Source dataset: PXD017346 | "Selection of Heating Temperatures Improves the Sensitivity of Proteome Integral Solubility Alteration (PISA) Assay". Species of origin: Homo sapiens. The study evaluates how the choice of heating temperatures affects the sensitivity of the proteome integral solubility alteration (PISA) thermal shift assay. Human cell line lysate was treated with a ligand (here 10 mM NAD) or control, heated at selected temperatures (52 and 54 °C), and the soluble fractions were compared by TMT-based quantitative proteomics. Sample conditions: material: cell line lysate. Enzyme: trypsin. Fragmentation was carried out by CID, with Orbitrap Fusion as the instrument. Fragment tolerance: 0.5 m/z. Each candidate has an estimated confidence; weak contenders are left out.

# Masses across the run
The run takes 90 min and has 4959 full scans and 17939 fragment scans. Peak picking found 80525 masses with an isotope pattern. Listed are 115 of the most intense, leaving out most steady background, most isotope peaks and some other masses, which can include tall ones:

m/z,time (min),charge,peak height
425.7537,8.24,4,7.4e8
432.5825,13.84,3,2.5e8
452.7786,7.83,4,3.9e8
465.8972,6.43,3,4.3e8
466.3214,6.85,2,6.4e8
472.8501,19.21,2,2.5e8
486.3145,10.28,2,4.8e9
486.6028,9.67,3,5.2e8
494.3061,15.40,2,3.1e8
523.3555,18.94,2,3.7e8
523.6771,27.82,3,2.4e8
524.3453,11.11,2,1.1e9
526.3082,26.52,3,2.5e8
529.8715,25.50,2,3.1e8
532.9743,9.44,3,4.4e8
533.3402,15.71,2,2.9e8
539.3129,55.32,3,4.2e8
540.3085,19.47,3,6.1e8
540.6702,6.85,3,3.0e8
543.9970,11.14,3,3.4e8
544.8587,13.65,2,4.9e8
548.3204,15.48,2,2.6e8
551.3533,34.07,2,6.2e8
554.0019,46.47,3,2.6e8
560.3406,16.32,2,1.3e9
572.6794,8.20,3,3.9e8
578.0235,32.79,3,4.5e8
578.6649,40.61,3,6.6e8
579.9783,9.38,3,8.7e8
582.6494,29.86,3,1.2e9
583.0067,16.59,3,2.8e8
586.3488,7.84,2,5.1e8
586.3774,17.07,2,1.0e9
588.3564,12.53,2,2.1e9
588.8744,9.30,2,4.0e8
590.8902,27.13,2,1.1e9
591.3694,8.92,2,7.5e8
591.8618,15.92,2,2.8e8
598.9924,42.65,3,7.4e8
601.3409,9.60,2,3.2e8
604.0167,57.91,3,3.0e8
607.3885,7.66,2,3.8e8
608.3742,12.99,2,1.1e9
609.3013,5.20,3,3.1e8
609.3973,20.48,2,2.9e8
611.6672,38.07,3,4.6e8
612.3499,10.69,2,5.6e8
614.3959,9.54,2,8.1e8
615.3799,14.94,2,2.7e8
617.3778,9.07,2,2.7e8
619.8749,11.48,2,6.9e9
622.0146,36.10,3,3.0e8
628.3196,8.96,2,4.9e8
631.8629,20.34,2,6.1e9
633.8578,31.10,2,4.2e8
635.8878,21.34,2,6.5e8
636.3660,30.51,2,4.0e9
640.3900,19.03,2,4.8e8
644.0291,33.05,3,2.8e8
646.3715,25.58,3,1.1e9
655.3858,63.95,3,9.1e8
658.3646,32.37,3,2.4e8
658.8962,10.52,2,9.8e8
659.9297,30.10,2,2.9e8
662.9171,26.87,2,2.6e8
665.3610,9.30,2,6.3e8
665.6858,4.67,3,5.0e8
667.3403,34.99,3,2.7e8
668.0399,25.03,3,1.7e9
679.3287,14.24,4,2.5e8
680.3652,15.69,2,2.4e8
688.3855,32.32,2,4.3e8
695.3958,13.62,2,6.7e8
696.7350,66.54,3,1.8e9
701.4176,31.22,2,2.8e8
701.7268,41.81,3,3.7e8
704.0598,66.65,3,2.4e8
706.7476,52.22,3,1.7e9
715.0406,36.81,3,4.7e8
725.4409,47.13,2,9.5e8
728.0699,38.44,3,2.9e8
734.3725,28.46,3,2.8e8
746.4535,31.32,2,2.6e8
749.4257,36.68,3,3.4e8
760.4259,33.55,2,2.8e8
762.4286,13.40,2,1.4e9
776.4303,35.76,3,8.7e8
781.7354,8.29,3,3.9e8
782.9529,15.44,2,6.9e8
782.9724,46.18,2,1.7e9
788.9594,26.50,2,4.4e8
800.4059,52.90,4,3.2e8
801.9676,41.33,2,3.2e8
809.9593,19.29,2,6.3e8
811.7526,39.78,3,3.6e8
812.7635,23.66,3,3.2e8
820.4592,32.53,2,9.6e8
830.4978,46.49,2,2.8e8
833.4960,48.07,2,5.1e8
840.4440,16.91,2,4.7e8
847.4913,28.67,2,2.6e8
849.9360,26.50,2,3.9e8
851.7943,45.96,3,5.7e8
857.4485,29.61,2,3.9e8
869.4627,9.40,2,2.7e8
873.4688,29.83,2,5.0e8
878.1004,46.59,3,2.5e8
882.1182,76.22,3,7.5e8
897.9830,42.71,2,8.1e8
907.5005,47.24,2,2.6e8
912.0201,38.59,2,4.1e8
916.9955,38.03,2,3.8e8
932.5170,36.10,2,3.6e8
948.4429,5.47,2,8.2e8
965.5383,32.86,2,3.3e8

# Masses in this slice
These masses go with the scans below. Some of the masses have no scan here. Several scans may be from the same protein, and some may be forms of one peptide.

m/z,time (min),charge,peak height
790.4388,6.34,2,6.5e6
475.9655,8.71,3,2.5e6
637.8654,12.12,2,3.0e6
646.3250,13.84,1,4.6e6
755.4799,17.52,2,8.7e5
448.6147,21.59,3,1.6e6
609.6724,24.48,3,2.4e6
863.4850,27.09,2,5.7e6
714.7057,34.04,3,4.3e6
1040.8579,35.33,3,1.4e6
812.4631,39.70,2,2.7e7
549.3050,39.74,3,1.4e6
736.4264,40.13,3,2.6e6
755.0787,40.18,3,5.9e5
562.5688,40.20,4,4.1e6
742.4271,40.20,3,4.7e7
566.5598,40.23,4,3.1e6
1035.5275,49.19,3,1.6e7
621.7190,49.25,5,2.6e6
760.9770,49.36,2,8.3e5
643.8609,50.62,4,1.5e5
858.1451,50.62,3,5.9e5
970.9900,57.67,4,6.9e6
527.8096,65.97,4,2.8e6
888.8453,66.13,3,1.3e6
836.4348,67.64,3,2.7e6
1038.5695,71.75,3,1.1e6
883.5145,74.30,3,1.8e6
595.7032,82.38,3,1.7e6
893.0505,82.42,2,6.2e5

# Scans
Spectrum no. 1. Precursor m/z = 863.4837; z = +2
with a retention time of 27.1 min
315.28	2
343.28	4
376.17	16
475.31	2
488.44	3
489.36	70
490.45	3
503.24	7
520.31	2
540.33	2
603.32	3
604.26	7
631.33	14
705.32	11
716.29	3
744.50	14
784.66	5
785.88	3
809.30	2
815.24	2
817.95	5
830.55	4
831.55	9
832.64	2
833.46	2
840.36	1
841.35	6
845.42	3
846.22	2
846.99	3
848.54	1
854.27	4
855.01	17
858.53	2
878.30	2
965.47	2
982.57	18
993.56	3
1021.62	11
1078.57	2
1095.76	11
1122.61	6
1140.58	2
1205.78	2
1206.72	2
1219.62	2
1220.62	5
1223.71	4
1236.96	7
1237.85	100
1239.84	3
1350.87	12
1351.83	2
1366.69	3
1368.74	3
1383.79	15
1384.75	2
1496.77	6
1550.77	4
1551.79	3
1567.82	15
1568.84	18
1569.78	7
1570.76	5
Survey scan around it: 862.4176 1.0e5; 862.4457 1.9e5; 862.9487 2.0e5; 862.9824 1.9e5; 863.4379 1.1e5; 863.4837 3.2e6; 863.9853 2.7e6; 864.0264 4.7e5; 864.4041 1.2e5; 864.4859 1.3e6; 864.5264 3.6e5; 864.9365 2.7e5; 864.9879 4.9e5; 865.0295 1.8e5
Peptide: (+229.16)-LC(+57.02)QLNYTDIK(+229.16)
Confidence: confident, 99%
From: NAD-capped RNA hydrolase NUDT12 (NUDT12, Q9BQG2)
Annotated peaks: y1 at 376.17; y2 at 489.36; y3 at 604.26; y4 at 705.32; y6 at 982.57; y7 at 1095.76; y8 at 1223.71; y9 at 1383.79; b1 at 343.28; b2 at 503.24; b3 at 631.33; b4 at 744.50; b5 at 858.53; b6 at 1021.62; b7 at 1122.61; b8 at 1237.85; b9 at 1350.87; y6-NH3 at 965.47; y8-H2O at 1205.78; y9-NH3 at 1366.69; b5-NH3 at 841.35; b8-H2O at 1219.62; b8-NH3 at 1220.62; a1 at 315.28; a2 at 475.31; a5 at 830.55; a6 at 993.56; y2 13C at 490.45; b9 13C at 1351.83; y9 13C at 1384.75

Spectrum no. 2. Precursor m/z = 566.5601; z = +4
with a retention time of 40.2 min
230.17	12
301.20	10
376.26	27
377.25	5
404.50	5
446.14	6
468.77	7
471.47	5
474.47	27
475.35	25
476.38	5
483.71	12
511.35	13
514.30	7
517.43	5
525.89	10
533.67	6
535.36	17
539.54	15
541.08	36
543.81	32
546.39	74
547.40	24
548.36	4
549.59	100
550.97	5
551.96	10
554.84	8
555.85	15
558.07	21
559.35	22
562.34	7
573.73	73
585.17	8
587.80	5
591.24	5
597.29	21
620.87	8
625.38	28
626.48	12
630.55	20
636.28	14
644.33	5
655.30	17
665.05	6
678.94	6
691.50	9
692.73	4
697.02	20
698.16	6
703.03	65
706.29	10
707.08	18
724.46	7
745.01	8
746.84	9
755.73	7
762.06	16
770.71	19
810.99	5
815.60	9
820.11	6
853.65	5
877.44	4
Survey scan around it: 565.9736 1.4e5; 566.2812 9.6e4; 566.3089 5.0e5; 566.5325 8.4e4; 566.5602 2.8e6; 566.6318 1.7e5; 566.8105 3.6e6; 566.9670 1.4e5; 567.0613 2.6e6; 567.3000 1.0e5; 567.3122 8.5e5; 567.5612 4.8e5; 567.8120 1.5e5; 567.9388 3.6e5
Peptide: (+229.16)-APLNVQFNSPLPGDAVK(+229.16), carrying a calcium ion in place of two protons (+37.947 Da) at an undetermined site
Confidence: fairly confident, 90%
From: Filamin-B (FLNB, O75369)
Annotated peaks: y1 at 376.26; y2 at 475.35; y3 at 546.39; y12++ at 770.71; y13++ at 820.11; b1 at 301.20; b3 at 511.35; b4 at 625.38; b5 at 724.46; b11-H2O++ at 697.02; y11++ or b11++ at 706.29; y1 13C at 377.25; y2 13C at 476.38; y3 13C at 547.40; b4 13C at 626.48

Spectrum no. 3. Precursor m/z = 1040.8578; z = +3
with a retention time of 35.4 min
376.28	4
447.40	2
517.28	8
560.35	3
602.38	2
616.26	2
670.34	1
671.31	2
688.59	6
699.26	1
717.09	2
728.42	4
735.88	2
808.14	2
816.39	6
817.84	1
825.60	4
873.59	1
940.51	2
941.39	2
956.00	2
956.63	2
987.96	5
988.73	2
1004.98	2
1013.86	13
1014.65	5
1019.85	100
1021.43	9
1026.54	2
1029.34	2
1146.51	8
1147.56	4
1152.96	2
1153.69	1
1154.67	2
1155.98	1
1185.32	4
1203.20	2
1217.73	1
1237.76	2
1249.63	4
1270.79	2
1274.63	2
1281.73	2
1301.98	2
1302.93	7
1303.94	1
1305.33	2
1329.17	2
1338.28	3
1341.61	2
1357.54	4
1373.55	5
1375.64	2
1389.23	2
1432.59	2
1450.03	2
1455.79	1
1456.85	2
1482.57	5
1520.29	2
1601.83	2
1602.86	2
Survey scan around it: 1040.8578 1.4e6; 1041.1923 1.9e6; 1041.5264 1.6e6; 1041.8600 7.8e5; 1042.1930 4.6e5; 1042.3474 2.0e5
Peptide: (+229.16)-DGDVTVTNDGATILSMM(+15.99)DVDHQIAK(+229.16)
Confidence: leaning, 65%
Alternative assignments: (+229.16)-DGDVTVTNDGATILSM(+15.99)MDVDHQIAK(+229.16) - doubtful, 30%
Localization is not certain.
From: T-complex protein 1 subunit epsilon (CCT5, P48643)
Annotated peaks under the best match: y1 at 376.28; y2 at 447.40; y3 at 560.35; y5 at 825.60; y16++ at 987.96; y22++ at 1302.93; b3 at 517.28; b4 at 616.26; b6 at 816.39; b9 at 1146.51; b11 at 1274.63; b12 at 1375.64; b14 at 1601.83; y7-H2O at 1021.43; b9 13C at 1147.56; b14 13C at 1602.86

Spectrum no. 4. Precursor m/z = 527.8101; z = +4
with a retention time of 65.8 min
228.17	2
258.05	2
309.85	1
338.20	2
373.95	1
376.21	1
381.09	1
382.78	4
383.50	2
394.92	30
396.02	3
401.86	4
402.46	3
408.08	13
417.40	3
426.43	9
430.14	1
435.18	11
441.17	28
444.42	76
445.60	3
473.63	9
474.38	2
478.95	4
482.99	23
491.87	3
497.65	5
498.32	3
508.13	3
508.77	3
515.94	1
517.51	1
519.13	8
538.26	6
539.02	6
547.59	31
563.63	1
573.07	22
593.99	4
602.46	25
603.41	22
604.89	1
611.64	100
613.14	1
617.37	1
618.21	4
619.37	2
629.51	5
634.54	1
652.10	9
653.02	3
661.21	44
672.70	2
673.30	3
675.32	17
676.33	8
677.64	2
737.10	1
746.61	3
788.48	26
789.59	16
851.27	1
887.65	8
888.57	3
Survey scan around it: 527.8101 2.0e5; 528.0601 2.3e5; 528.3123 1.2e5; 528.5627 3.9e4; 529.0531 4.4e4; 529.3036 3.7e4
Peptide: unknown

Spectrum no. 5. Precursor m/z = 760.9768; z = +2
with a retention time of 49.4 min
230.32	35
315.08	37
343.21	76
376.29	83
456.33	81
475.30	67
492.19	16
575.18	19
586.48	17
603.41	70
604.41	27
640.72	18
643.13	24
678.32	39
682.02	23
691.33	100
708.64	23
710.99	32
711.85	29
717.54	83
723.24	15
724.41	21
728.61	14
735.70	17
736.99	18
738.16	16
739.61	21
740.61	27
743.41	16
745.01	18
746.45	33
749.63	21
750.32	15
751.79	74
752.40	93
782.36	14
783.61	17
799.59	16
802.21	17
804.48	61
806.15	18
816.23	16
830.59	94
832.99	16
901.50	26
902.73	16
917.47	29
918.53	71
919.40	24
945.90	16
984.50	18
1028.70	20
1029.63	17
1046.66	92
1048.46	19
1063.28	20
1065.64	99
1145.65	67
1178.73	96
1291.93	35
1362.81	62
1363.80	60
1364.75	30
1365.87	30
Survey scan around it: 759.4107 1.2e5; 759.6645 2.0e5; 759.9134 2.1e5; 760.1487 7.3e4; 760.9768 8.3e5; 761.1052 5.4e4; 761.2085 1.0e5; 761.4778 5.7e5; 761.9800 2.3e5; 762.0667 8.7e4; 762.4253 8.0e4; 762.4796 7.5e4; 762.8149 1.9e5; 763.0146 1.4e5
Peptide: (+229.16)-LLFNLSEVK(+229.16)
Confidence: confident, 99%
From: Protein MMS22-like (MMS22L, Q6ZRQ5)
Annotated peaks: y1 at 376.29; y2 at 475.30; y3 at 604.41; y4 at 691.33; y5 at 804.48; y6 at 918.53; y7 at 1065.64; y8 at 1178.73; b1 at 343.21; b2 at 456.33; b3 at 603.41; b4 at 717.54; b5 at 830.59; b6 at 917.47; b7 at 1046.66; b8 at 1145.65; y6-NH3 at 901.50; p-H2O++ at 751.79; y6 13C at 919.40

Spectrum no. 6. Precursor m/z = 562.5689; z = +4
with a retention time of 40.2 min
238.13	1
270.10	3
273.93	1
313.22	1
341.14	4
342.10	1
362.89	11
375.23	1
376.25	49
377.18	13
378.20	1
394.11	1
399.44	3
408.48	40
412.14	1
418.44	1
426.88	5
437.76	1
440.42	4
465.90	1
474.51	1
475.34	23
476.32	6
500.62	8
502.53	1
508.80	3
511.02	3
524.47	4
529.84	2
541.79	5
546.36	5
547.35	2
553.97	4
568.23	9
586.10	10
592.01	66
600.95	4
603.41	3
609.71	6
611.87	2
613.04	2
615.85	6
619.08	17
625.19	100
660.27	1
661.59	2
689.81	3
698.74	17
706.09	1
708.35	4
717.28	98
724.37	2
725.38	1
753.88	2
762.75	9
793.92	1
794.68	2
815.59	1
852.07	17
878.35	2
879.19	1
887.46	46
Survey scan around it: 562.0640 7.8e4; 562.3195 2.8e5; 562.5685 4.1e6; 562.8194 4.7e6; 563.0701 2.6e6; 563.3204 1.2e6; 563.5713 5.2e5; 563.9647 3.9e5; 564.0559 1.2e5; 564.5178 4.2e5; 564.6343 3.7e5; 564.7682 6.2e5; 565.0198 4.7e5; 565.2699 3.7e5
Peptide: unassigned

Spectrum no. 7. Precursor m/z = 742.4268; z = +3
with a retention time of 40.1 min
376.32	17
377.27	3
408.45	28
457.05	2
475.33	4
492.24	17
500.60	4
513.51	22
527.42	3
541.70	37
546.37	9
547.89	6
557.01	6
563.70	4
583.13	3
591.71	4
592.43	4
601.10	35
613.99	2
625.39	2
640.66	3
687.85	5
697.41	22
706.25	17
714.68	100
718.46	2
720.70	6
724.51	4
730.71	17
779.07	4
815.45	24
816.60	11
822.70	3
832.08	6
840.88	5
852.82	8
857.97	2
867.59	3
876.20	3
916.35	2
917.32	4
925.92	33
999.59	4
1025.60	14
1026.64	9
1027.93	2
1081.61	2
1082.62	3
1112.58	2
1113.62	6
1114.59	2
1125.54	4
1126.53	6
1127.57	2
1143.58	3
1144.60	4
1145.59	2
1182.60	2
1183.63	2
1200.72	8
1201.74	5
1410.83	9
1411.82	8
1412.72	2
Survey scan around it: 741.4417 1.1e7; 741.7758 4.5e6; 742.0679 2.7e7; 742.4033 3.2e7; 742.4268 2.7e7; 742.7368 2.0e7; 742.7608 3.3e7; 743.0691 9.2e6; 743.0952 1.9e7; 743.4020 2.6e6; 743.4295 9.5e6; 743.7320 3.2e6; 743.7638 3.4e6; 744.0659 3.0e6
Compared with scan 2, the neutral mass is about 37.95 Da lighter. Shared peaks include scan 2's b4, b5, y1, y2 and y3.
Peptide: (+229.16)-APLNVQFNSPLPGDAVK(+229.16)
Confidence: confident, 99%
From: Filamin-B (FLNB, O75369)
Annotated peaks: y1 at 376.32; y2 at 475.33; y3 at 546.37; y5 at 718.46; y6 at 815.45; y6++ at 408.45; y8 at 1025.60; y8++ at 513.51; y9 at 1112.58; y9++ at 557.01; y10++ at 613.99; b4 at 625.39; b5 at 724.51; b7 at 999.59; b8 at 1113.62; b9 at 1200.72; b9++ at 601.10; b11 at 1410.83; b11++ at 706.25; b16++ at 925.92; b9-NH3 at 1183.63; y1 13C at 377.27; y6 13C at 816.60; y8 13C at 1026.64; b8 13C at 1114.59; b9 13C at 1201.74; b11 13C at 1411.82

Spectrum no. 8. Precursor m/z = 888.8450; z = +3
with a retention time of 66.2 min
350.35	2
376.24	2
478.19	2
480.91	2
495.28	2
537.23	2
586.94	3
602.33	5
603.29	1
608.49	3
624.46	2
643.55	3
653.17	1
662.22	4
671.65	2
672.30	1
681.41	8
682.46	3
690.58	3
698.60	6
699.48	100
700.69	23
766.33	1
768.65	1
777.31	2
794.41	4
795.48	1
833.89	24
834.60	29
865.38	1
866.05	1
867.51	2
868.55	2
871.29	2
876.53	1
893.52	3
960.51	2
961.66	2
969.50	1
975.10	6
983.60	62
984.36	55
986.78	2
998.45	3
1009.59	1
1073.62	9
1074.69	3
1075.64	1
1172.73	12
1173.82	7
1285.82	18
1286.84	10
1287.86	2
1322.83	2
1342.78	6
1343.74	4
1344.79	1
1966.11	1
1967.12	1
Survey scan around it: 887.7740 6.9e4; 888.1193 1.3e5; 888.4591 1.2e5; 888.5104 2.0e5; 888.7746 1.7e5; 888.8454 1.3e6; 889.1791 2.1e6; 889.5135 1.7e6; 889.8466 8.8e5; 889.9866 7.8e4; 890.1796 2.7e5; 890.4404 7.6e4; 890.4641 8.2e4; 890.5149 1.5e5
Peptide: (+229.16)-M(+15.99)TPSNIAIVLGPNLLWPPEK(+229.16)
Confidence: confident, 99%
From: Bargin (BARGIN, Q6ZT62) (or a close relative)
Annotated peaks: y1 at 376.24; y3 at 602.33; y4 at 699.48; y6 at 998.45; y9 at 1322.83; y10++ at 690.58; b2 at 478.19; b8 at 1073.62; b9 at 1172.73; b9++ at 586.94; b10 at 1285.82; b10++ at 643.55; b11 at 1342.78; b14++ at 833.89; b16 at 1966.11; b16++ at 983.60; y5-NH3 at 868.55; y4-H2O or y10-H2O++ at 681.41; y3 13C at 603.29; b8 13C at 1074.69; b9 13C at 1173.82; b10 13C at 1286.84; b11 13C at 1343.74; b16 13C at 1967.12

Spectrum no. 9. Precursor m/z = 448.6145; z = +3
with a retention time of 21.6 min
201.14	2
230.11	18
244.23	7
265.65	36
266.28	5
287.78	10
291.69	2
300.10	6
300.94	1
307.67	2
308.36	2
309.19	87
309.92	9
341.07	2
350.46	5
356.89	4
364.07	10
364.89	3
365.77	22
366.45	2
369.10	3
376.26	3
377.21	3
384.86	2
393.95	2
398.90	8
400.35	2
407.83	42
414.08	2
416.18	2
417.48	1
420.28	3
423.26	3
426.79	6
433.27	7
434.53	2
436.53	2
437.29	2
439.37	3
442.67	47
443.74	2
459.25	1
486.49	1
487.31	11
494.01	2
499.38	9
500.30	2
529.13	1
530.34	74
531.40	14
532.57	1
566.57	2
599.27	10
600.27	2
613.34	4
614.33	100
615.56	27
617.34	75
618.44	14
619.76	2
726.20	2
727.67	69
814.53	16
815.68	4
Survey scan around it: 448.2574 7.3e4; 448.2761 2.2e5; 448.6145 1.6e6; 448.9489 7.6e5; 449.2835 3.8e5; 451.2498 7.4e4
Peptide: (+229.16)-LGVDISAT(-18.01)K(+229.16)
Confidence: fairly confident, 90%
From: Phenylalanine--tRNA ligase beta subunit (FARSB, Q9NSD9)
Annotated peaks: y1 at 376.26; y2++ at 230.11; y3 at 530.34; y3++ at 265.65; y4 at 617.34; y4++ at 309.19; y5++ at 365.77; y6++ at 423.26; b3 at 499.38; b4 at 614.33; b4++ at 307.67; b5++ at 364.07; b6 at 814.53; b6++ at 407.83; b6-H2O++ at 398.90; p-H2O+++ at 442.67; b3 13C at 500.30; y3 13C at 531.40; y4 13C at 618.44; b6 13C at 815.68

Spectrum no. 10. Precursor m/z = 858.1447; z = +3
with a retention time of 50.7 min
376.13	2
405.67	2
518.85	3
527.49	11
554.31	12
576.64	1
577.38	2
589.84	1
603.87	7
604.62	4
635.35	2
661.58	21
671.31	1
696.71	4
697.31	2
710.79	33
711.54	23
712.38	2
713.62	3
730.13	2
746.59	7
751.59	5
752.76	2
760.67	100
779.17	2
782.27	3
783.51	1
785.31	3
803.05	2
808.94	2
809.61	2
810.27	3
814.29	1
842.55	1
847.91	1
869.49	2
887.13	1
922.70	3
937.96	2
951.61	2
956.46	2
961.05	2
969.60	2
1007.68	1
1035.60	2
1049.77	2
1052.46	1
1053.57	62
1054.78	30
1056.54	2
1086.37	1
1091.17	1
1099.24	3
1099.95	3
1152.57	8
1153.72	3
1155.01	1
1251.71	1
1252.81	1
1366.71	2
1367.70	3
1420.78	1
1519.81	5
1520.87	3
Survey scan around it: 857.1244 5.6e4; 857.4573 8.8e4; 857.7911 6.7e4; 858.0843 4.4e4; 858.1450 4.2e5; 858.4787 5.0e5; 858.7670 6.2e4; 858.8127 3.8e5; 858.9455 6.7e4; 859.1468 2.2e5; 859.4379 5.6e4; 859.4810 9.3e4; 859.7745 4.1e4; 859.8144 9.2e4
Peptide: (+229.16)-EISLHLNAVDVVPSSFC(+57.02)VK(+229.16)
Confidence: confident, 99%
From: NACHT, LRR and PYD domains-containing protein 2 (NLRP2, Q9NX02)
Annotated peaks: y1 at 376.13; y3 at 635.35; y4 at 782.27; y6 at 956.46; y7 at 1053.57; y7++ at 527.49; y8 at 1152.57; y10 at 1366.71; b6 at 922.70; b7++ at 518.85; b8++ at 554.31; b9++ at 603.87; b10++ at 661.58; b11 at 1420.78; b11++ at 710.79; b12 at 1519.81; b12++ at 760.67; b16++ at 969.60; b17++ at 1049.77; b12-H2O++ at 751.59; y8 13C at 1153.72; y10 13C at 1367.70; b12 13C at 1520.87

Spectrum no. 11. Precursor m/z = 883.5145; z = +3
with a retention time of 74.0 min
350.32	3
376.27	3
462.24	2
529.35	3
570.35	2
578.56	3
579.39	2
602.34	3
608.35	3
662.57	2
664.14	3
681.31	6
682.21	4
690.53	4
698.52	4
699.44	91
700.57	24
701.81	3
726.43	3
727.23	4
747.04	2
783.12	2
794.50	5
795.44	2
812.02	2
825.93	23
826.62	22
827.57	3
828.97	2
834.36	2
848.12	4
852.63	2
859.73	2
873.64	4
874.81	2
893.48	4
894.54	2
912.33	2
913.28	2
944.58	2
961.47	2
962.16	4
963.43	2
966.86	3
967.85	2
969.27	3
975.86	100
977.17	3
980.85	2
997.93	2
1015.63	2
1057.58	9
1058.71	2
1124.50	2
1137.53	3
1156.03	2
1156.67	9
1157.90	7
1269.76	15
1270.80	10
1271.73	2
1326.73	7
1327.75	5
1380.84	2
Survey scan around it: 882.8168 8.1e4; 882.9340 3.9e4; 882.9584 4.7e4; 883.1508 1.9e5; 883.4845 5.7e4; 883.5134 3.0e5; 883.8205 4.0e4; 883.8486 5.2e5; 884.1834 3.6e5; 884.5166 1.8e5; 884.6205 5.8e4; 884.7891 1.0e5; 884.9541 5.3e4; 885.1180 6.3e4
Compared with scan 8, the neutral mass is about 15.99 Da lighter. The peaks in common include scan 8's y1, y3, y4 and y10++. Shifted by that mass: that scan's b2 to 462.24, b8 to 1057.58, b9 to 1156.67, b10 to 1269.76, b11 to 1326.73.
Peptide: (+229.16)-MTPSNIAIVLGPNLLWPPEK(+229.16)
Confidence: confident, 98%
From: Bargin (BARGIN, Q6ZT62) (or a close relative)
Annotated peaks: y1 at 376.27; y3 at 602.34; y4 at 699.44; y4++ at 350.32; y10++ at 690.53; b2 at 462.24; b8 at 1057.58; b9 at 1156.67; b10 at 1269.76; b11 at 1326.73; b11++ at 664.14; b14++ at 825.93; b16++ at 975.86; y4 13C at 700.57; b8 13C at 1058.71; b10 13C at 1270.80; b11 13C at 1327.75

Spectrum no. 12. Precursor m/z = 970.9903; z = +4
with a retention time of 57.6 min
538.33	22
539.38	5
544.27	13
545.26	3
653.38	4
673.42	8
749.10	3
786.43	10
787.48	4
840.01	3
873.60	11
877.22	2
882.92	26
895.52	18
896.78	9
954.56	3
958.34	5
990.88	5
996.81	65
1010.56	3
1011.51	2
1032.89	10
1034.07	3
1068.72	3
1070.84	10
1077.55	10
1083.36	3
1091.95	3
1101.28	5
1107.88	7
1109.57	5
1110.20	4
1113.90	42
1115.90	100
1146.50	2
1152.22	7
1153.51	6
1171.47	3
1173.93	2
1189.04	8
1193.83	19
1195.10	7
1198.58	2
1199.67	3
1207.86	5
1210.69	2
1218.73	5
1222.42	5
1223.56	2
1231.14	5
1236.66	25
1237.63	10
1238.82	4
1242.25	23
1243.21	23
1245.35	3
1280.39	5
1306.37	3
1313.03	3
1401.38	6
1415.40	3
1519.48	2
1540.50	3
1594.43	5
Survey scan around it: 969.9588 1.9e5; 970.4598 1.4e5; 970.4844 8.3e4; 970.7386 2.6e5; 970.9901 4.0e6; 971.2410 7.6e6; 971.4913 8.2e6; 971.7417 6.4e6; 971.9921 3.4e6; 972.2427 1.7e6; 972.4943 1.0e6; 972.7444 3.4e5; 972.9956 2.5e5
Peptide: (+229.16)-AQDEIPALSVSRPQTGLSFLGPEPEDLEDLYSR with a sodium ion in place of a proton (+21.982 Da) (unlocalised)
Confidence: tentative, 40%
From: 26S proteasome regulatory subunit 6B (PSMC4, P43686), if the peptide is right
Annotated peaks: y4 at 538.33; y5 at 653.38; y7 at 895.52; y8 at 1010.56; y10 at 1236.66; y28+++ at 1032.89; b3 at 544.27; b4 at 673.42; b5 at 786.43; b7 at 954.56; b12++ at 749.10; b17++ at 996.81; y4 13C at 539.38; b3 13C at 545.26; b5 13C at 787.48; y8 13C at 1011.51; y10 13C at 1237.63

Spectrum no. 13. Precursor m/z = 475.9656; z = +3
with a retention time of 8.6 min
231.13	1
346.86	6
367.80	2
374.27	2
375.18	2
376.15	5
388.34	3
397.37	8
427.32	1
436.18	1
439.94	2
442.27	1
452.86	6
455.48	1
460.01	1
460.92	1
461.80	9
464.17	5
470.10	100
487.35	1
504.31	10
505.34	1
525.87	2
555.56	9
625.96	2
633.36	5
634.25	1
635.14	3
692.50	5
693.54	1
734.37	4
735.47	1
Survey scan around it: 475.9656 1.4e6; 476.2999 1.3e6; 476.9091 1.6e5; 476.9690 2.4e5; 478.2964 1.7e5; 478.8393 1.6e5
Peptide: (+229.16)-IVLHTEQK(+229.16)
Confidence: confident, 99%
From: Outer kinetochore KNL1 complex subunit KNL1 (KNL1, Q8NG31)
Annotated peaks: y1 at 376.15; y2 at 504.31; y3 at 633.36; y4 at 734.37; y4++ at 367.80; b3 at 555.56; b4 at 692.50; b4++ at 346.86; b5++ at 397.37; b6++ at 461.80; b7++ at 525.87; b5-H2O++ at 388.34; b6-H2O++ at 452.86; p-H2O+++ at 470.10; y2 13C at 505.34; y3 13C at 634.25; b4 13C at 693.54; y4 13C at 735.47

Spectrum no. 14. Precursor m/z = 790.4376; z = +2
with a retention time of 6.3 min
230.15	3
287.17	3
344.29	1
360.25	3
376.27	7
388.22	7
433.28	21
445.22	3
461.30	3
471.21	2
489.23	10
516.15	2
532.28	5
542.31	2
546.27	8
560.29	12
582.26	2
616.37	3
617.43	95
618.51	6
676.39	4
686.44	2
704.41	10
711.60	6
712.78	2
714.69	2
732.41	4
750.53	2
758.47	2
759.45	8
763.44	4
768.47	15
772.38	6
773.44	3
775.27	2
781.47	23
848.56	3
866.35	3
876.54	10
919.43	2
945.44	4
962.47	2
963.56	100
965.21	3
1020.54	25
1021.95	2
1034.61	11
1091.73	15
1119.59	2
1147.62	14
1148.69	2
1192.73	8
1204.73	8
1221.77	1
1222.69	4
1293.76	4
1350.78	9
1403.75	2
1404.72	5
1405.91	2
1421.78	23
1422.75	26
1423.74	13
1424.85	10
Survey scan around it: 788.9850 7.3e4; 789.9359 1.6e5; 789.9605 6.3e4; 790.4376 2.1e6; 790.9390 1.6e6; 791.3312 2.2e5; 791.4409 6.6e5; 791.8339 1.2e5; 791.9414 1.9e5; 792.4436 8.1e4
Peptide: (+229.16)-GTTAGSSGDALGK(+229.16)
Confidence: confident, 99%
From: Transcription factor E2-alpha (TCF3, P15923)
Annotated peaks: y1 at 376.27; y2 at 433.28; y4 at 617.43; y5 at 732.41; y7 at 876.54; y8 at 963.56; y9 at 1020.54; y10 at 1091.73; y11 at 1192.73; y12 at 1293.76; b1 at 287.17; b2 at 388.22; b3 at 489.23; b4 at 560.29; b6 at 704.41; b8 at 848.56; b10 at 1034.61; b11 at 1147.62; b12 at 1204.73; y6-NH3 at 772.38; b3-H2O at 471.21; b4-H2O at 542.31; b6-H2O at 686.44; b9-H2O at 945.44; a2 at 360.25; a3 at 461.30; a4 at 532.28; a6 at 676.39; a7 at 763.44; y3 or y10++ at 546.27; p-H2O++ at 781.47; y4 13C at 618.51; b11 13C at 1148.69

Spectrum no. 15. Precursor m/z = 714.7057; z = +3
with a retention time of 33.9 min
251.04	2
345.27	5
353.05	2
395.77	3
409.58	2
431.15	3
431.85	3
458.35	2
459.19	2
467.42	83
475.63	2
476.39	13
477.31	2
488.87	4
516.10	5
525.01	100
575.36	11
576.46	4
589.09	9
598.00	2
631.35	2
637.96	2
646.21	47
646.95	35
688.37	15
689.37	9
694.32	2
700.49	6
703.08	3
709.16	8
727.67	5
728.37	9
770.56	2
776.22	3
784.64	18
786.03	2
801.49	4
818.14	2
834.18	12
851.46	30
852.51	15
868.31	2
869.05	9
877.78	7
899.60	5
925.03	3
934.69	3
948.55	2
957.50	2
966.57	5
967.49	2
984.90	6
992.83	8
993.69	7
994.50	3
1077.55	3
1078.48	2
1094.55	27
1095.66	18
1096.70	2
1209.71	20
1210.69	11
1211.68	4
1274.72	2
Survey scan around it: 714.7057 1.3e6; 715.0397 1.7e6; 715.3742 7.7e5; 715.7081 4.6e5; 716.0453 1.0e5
Peptide: (+229.16)-DRFGIDDQDYLVSLTR
Confidence: confident, 99%
From: Phosphatidylinositol 5-phosphate 4-kinase type-2 gamma (PIP4K2C, Q8TBX8)
Annotated peaks: y4 at 476.39; y5 at 575.36; y7 at 851.46; y8 at 966.57; y9 at 1094.55; y10 at 1209.71; y15++ at 899.60; b1 at 345.27; b6++ at 467.42; b7++ at 525.01; b8++ at 589.09; b9++ at 646.21; b11++ at 784.64; b12++ at 834.18; y9-NH3 at 1077.55; b5-NH3 at 801.49; b14-H2O++ at 925.03; y6 or b4-NH3 at 688.37; y4 13C at 477.31; y5 13C at 576.46; y7 13C at 852.51; y8 13C at 967.49; y9-NH3 13C at 1078.48; y9 13C at 1095.66; y10 13C at 1210.69

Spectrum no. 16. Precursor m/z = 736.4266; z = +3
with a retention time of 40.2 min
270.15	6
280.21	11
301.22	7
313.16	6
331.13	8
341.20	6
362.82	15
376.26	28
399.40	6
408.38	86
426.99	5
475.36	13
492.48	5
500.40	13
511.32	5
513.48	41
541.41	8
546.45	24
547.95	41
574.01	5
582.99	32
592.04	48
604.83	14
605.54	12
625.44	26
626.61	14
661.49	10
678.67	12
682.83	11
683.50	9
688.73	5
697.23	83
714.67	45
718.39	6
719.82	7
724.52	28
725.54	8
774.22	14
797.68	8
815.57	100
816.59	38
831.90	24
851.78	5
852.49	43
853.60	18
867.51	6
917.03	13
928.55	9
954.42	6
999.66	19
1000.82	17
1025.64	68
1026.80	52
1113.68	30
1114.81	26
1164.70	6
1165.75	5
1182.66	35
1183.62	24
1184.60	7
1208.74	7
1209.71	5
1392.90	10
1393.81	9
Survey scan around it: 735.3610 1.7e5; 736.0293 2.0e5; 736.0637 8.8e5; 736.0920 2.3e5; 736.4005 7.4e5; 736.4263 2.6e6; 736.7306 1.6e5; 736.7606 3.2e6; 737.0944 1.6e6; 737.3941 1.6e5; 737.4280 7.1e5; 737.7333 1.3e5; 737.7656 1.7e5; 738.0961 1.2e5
Relative to scan 7, this peptide measures about 18.00 Da lighter. Recurring here: that scan's y1, y2, y3, y5, y6, y6++, y8 and y8++. Moved by the same mass, divided by the ion's charge: that scan's b9 to 1182.66, b9++ to 592.04, b11 to 1392.90, b11++ to 697.23, y9++ to 547.95.
Peptide: (+229.16)-APLNVQFNS(-18.01)PLPGDAVK(+229.16)
Confidence: fairly confident, 90%
From: Filamin-B (FLNB, O75369)
Annotated peaks: y1 at 376.26; y2 at 475.36; y3 at 546.45; y4 at 661.49; y5 at 718.39; y6 at 815.57; y6++ at 408.38; y7 at 928.55; y8 at 1025.64; y8++ at 513.48; y9++ at 547.95; y10 at 1208.74; y10++ at 604.83; y11++ at 678.67; y16++ at 954.42; b1 at 301.22; b3 at 511.32; b4 at 625.44; b5 at 724.52; b5++ at 362.82; b6 at 852.49; b7 at 999.66; b7++ at 500.40; b8 at 1113.68; b9 at 1182.66; b9++ at 592.04; b11 at 1392.90; b11++ at 697.23; b13++ at 774.22; b14++ at 831.90; b9-H2O at 1164.70; b9-H2O++ at 582.99; b5 13C at 725.54; y6 13C at 816.59; b6 13C at 853.60; y8 13C at 1026.80; b8 13C at 1114.81; b9 13C at 1183.62; y10 13C at 1209.71; b11 13C at 1393.81

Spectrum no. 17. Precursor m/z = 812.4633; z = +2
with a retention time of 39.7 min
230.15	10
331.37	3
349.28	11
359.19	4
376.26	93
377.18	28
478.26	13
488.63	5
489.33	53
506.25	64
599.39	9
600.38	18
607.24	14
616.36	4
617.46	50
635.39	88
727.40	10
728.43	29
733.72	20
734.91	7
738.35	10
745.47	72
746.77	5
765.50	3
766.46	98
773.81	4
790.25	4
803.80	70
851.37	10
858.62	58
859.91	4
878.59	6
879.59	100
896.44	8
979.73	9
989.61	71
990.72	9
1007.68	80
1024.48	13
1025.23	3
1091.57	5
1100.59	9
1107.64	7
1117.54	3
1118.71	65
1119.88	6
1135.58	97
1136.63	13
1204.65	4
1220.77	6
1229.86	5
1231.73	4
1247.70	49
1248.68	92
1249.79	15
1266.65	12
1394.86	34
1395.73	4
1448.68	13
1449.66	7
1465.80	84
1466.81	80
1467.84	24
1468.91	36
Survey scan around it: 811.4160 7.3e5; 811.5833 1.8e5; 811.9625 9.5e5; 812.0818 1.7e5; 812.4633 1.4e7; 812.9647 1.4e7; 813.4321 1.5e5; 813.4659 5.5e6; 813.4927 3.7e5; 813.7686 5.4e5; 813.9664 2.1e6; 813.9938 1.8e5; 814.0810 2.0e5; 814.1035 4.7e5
Peptide: (+229.16)-FEEMIQQIK(+229.16)
Confidence: confident, 99%
From: T-complex protein 1 subunit epsilon (CCT5, P48643)
Annotated peaks: y1 at 376.26; y2 at 489.33; y3 at 617.46; y4 at 745.47; y5 at 858.62; y6 at 989.61; y7 at 1118.71; y8 at 1247.70; b2 at 506.25; b3 at 635.39; b4 at 766.46; b5 at 879.59; b7 at 1135.58; b8 at 1248.68; y1-NH3 at 359.19; y3-H2O at 599.39; y3-NH3 at 600.38; y4-NH3 at 728.43; y7-H2O at 1100.59; b7-H2O at 1117.54; b8-NH3 at 1231.73; a1 at 349.28; a2 at 478.26; a3 at 607.24; a4 at 738.35; a7 at 1107.64; a8 at 1220.77; p-H2O++ at 803.80; y6 13C at 990.72; y7 13C at 1119.88; b7 13C at 1136.63; b8 13C at 1249.79

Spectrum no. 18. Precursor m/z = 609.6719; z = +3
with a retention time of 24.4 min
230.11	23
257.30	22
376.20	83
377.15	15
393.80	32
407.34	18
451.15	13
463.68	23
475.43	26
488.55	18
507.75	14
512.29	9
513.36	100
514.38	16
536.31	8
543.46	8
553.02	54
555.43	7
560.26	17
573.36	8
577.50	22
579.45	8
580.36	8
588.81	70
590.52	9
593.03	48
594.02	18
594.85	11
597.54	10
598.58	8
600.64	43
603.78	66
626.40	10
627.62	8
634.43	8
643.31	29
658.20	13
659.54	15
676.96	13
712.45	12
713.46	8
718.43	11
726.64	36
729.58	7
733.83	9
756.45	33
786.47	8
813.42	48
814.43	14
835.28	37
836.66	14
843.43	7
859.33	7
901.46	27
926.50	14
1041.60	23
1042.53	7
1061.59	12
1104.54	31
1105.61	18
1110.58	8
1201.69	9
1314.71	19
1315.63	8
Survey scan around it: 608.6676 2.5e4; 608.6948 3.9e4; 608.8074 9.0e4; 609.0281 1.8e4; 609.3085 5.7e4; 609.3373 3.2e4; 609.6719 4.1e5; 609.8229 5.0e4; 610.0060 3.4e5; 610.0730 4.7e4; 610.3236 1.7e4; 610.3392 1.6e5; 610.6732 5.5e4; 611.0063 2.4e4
Peptide: (+229.16)-MNPALGIDC(+57.02)LHK(+229.16)
Confidence: confident, 99%
From: T-complex protein 1 subunit epsilon (CCT5, P48643)
Annotated peaks: y1 at 376.20; y2 at 513.36; y2++ at 257.30; y3 at 626.40; y4 at 786.47; y4++ at 393.80; y5 at 901.46; y6++ at 507.75; y7++ at 536.31; y8++ at 593.03; y10++ at 676.96; y11++ at 733.83; b4 at 643.31; b5 at 756.45; b6 at 813.42; b6++ at 407.34; b7 at 926.50; b7++ at 463.68; b8 at 1041.60; b9 at 1201.69; b10 at 1314.71; b10++ at 658.20; b11++ at 726.64; b3-NH3 at 555.43; b8-H2O++ at 512.29; p-H2O+++ at 603.78; y1 13C at 377.15; y2 13C at 514.38; b6 13C at 814.43; b8 13C at 1042.53; b10 13C at 1315.63

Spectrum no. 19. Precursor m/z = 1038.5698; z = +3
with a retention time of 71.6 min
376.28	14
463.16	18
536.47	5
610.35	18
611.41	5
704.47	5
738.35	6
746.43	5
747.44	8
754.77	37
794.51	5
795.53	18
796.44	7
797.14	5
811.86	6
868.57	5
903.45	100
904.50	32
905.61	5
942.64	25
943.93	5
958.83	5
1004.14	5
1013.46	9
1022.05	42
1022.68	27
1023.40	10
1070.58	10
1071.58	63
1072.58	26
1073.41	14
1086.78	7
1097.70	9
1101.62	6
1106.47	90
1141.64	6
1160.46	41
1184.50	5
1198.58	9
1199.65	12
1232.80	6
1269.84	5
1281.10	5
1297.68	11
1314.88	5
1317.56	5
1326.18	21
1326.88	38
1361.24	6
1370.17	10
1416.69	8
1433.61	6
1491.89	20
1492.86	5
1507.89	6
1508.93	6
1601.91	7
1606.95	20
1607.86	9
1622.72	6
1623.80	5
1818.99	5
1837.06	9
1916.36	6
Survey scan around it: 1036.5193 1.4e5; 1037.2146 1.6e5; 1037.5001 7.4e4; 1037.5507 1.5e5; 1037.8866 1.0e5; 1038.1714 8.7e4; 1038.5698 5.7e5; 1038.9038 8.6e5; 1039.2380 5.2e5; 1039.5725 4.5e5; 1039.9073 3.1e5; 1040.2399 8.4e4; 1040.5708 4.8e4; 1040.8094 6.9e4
Peptide: (+229.16)-TTAEDGVPAPPLLDPIVQQFGQFSK(+229.16)
Confidence: confident, 99%
From: Death-inducer obliterator 1 (DIDO1, Q9BTC0)
Annotated peaks: y1 at 376.28; y2 at 463.16; y3 at 610.35; y4 at 738.35; y5 at 795.53; y6 at 942.64; y7 at 1070.58; y8 at 1198.58; y9 at 1297.68; y11 at 1507.89; y11++ at 754.77; y12++ at 811.86; y13++ at 868.57; y16++ at 1022.05; y18++ at 1106.47; b5 at 747.44; b7 at 903.45; b9 at 1071.58; b13 at 1491.89; b13++ at 746.43; b14 at 1606.95; b17++ at 958.83; b18++ at 1022.68; b19++ at 1086.78; b20++ at 1160.46; b23++ at 1326.18; b24++ at 1370.17; y21-H2O++ at 1232.80; y3 13C at 611.41; y5 13C at 796.44; b7 13C at 904.50; b9 13C at 1072.58; b13 13C at 1492.86; y11 13C at 1508.93; b14 13C at 1607.86

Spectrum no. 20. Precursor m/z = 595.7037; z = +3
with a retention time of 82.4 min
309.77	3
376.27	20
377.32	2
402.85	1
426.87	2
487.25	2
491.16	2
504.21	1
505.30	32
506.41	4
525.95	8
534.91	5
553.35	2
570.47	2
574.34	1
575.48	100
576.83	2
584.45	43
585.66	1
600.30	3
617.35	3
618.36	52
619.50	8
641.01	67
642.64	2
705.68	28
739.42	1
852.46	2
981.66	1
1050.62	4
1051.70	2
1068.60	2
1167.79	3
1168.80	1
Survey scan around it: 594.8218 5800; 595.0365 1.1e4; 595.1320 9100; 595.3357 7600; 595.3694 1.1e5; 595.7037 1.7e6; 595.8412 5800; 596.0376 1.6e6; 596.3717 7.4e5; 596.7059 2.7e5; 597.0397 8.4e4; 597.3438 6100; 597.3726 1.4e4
Peptide: (+229.16)-PLIWIESVIEK(+229.16)
Confidence: confident, 99%
From: Isoform 2 of AP-1 complex subunit mu-2 (AP1M2, Q9Y6Q5-2) (or a close relative)
Annotated peaks: y1 at 376.27; y2 at 505.30; y3 at 618.36; y3++ at 309.77; y8++ at 617.35; b3 at 553.35; b4 at 739.42; b6 at 981.66; b7 at 1068.60; b7++ at 534.91; b8 at 1167.79; b8++ at 584.45; b9++ at 641.01; b10++ at 705.68; y2-H2O at 487.25; y3-H2O at 600.30; b7-H2O at 1050.62; b7-H2O++ at 525.95; b8-H2O++ at 575.48; y1 13C at 377.32; y2 13C at 506.41; y3 13C at 619.50; b7-H2O 13C at 1051.70; b8 13C at 1168.80

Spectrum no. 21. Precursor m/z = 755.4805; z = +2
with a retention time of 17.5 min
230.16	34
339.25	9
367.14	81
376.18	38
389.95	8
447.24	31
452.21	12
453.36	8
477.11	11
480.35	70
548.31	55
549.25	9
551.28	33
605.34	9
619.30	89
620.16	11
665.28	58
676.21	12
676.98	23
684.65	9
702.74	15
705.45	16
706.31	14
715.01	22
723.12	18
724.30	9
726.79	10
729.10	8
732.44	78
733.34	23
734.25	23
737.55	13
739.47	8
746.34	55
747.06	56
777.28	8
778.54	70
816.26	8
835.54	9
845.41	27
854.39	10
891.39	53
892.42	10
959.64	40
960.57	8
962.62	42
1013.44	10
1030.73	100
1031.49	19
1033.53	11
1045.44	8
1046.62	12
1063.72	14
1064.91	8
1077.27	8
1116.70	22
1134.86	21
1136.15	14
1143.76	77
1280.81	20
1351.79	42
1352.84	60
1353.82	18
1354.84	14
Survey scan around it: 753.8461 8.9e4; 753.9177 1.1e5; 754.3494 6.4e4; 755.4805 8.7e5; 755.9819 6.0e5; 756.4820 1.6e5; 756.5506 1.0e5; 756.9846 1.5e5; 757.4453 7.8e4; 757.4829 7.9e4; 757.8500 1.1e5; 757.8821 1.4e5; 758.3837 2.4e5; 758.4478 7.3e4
Peptide: (+229.16)-HIANLLATAK(+229.16)
Confidence: confident, 99%
From: NAD-capped RNA hydrolase NUDT12 (NUDT12, Q9BQG2)
Annotated peaks: y1 at 376.18; y2 at 447.24; y3 at 548.31; y4 at 619.30; y5 at 732.44; y6 at 845.41; y7 at 959.64; y8 at 1030.73; y9 at 1143.76; b1 at 367.14; b2 at 480.35; b3 at 551.28; b4 at 665.28; b5 at 778.54; b5++ at 389.95; b6 at 891.39; b7 at 962.62; b8 at 1063.72; b9 at 1134.86; b8-H2O at 1045.44; b8-NH3 at 1046.62; b9-H2O at 1116.70; a1 at 339.25; a2 at 452.21; p-H2O++ at 746.34; y3 13C at 549.25; y4 13C at 620.16; y5 13C at 733.34; b6 13C at 892.42; y7 13C at 960.57; b8 13C at 1064.91

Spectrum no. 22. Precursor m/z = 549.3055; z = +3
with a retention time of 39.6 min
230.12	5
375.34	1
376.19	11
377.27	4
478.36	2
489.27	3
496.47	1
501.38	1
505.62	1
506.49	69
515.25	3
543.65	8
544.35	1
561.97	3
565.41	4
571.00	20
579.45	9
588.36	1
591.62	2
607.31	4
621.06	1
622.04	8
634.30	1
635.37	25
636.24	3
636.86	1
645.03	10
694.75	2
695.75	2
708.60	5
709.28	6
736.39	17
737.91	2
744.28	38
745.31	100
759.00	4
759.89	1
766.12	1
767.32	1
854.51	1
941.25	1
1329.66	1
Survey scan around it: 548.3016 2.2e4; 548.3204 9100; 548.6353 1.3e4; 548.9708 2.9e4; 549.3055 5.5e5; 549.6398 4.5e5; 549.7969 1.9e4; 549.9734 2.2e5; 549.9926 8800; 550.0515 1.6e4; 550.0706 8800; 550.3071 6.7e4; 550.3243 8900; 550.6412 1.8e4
Against scan 17, this peptide measures about 21.98 Da heavier. Shared peaks include that scan's y1, y2 and y4.
Peptide: (+229.16)-FEEMIQQIK(+229.16) and a sodium ion in place of a proton (+21.982 Da), position not fixed by the fragments
Confidence: fairly confident, 85%
From: T-complex protein 1 subunit epsilon (CCT5, P48643)
Annotated peaks: y1 at 376.19; y2 at 489.27; y4 at 745.31; y7++ at 571.00; y8++ at 635.37; b6++ at 515.25; b7++ at 579.45; y7-H2O++ at 561.97; b6-H2O++ or b2 at 506.49

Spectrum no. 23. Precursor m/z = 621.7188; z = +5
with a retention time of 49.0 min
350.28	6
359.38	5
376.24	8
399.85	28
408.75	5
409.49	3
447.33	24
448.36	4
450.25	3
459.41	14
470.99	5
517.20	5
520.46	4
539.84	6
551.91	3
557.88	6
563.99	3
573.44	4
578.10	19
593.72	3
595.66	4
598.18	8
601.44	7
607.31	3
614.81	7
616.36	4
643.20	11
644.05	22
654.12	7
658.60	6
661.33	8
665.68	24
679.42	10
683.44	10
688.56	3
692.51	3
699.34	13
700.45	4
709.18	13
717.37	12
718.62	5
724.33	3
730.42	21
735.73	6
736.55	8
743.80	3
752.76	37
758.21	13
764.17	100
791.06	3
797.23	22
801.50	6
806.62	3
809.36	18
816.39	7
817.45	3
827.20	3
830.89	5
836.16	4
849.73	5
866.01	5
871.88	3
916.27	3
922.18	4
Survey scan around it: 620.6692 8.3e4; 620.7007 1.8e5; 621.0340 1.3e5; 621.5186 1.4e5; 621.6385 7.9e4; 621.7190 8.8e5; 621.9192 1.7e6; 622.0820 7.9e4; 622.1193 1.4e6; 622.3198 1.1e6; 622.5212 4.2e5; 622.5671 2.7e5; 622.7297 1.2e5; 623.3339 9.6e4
Peptide: (+229.16)-DGDVTVTNDGATILSMMDVDHQIAK(+229.16)
Confidence: confident, 99%
From: T-complex protein 1 subunit epsilon (CCT5, P48643)
Annotated peaks: y1 at 376.24; y2 at 447.33; y8++ at 578.10; y10++ at 709.18; y11++ at 752.76; y12++ at 809.36; y18+++ at 730.42; y19+++ at 764.17; b3 at 517.20; b4 at 616.36; b5 at 717.37; b6 at 816.39; b4-H2O at 598.18; b5-H2O at 699.34; b12-H2O++ at 679.42; y2 13C at 448.36; b5-H2O 13C at 700.45; b6 13C at 817.45

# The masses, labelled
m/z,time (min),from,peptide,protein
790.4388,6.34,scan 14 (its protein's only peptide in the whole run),(+229.16)-GTTAGSSGDALGK(+229.16),TCF3 (rests on one peptide)
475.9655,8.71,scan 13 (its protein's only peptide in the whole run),(+229.16)-IVLHTEQK(+229.16),KNL1 (rests on one peptide)
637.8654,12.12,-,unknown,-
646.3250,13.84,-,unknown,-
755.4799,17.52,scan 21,(+229.16)-HIANLLATAK(+229.16),NUDT12
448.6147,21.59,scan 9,(+229.16)-LGVDISAT(-18.01)K(+229.16),FARSB
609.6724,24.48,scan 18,(+229.16)-MNPALGIDC(+57.02)LHK(+229.16),CCT5
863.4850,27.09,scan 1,(+229.16)-LC(+57.02)QLNYTDIK(+229.16),NUDT12
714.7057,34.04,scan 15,(+229.16)-DRFGIDDQDYLVSLTR,PIP4K2C
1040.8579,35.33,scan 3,(+229.16)-DGDVTVTNDGATILSMM(+15.99)DVDHQIAK(+229.16) (site uncertain),CCT5
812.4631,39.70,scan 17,(+229.16)-FEEMIQQIK(+229.16),CCT5
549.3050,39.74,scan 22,(+229.16)-FEEMIQQIK(+229.16) with a sodium ion in place of a proton (+21.982 Da) (unlocalised),CCT5
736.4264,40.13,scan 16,(+229.16)-APLNVQFNS(-18.01)PLPGDAVK(+229.16),FLNB
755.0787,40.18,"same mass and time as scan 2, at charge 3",(+229.16)-APLNVQFNSPLPGDAVK(+229.16) with a calcium ion in place of two protons (+37.947 Da); the site is not settled,FLNB
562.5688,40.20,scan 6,unknown,-
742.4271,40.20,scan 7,(+229.16)-APLNVQFNSPLPGDAVK(+229.16),FLNB
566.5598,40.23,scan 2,(+229.16)-APLNVQFNSPLPGDAVK(+229.16) + a calcium ion in place of two protons (+37.947 Da) (site open),FLNB
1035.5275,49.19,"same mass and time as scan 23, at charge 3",(+229.16)-DGDVTVTNDGATILSMMDVDHQIAK(+229.16),CCT5
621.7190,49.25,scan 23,(+229.16)-DGDVTVTNDGATILSMMDVDHQIAK(+229.16),CCT5
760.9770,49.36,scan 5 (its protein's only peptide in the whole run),(+229.16)-LLFNLSEVK(+229.16),MMS22L (rests on one peptide)
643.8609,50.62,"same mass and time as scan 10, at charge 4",(+229.16)-EISLHLNAVDVVPSSFC(+57.02)VK(+229.16),NLRP2
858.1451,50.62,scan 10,(+229.16)-EISLHLNAVDVVPSSFC(+57.02)VK(+229.16),NLRP2
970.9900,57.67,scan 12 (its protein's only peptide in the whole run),(+229.16)-AQDEIPALSVSRPQTGLSFLGPEPEDLEDLYSR with a sodium ion in place of a proton (+21.982 Da) (unlocalised) (only a guess),"PSMC4, if the peptide is right (rests on one peptide)"
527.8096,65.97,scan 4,unknown,-
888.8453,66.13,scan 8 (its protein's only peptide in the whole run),(+229.16)-M(+15.99)TPSNIAIVLGPNLLWPPEK(+229.16),BARGIN (or a close relative) (rests on one peptide)
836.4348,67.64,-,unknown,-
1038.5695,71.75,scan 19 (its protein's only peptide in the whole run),(+229.16)-TTAEDGVPAPPLLDPIVQQFGQFSK(+229.16),DIDO1 (rests on one peptide)
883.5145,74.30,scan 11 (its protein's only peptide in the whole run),(+229.16)-MTPSNIAIVLGPNLLWPPEK(+229.16),BARGIN (or a close relative) (rests on one peptide)
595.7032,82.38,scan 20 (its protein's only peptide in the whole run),(+229.16)-PLIWIESVIEK(+229.16),AP1M2 (or a close relative) (rests on one peptide)
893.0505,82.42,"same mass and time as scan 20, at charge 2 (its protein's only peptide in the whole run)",(+229.16)-PLIWIESVIEK(+229.16),AP1M2 (or a close relative) (rests on one peptide)

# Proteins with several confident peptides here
- Scans 1 and 21: 2 peptides of NAD-capped RNA hydrolase NUDT12 (NUDT12, Q9BQG2). These scans cover residues 93-102 and 176-185 of its 462 residues.
- Scans 3, 17, 18, 22 and 23: 3 peptides of T-complex protein 1 subunit epsilon (CCT5, P48643). These scans cover residues 65-89, 285-293 and 485-496 of its 541 residues.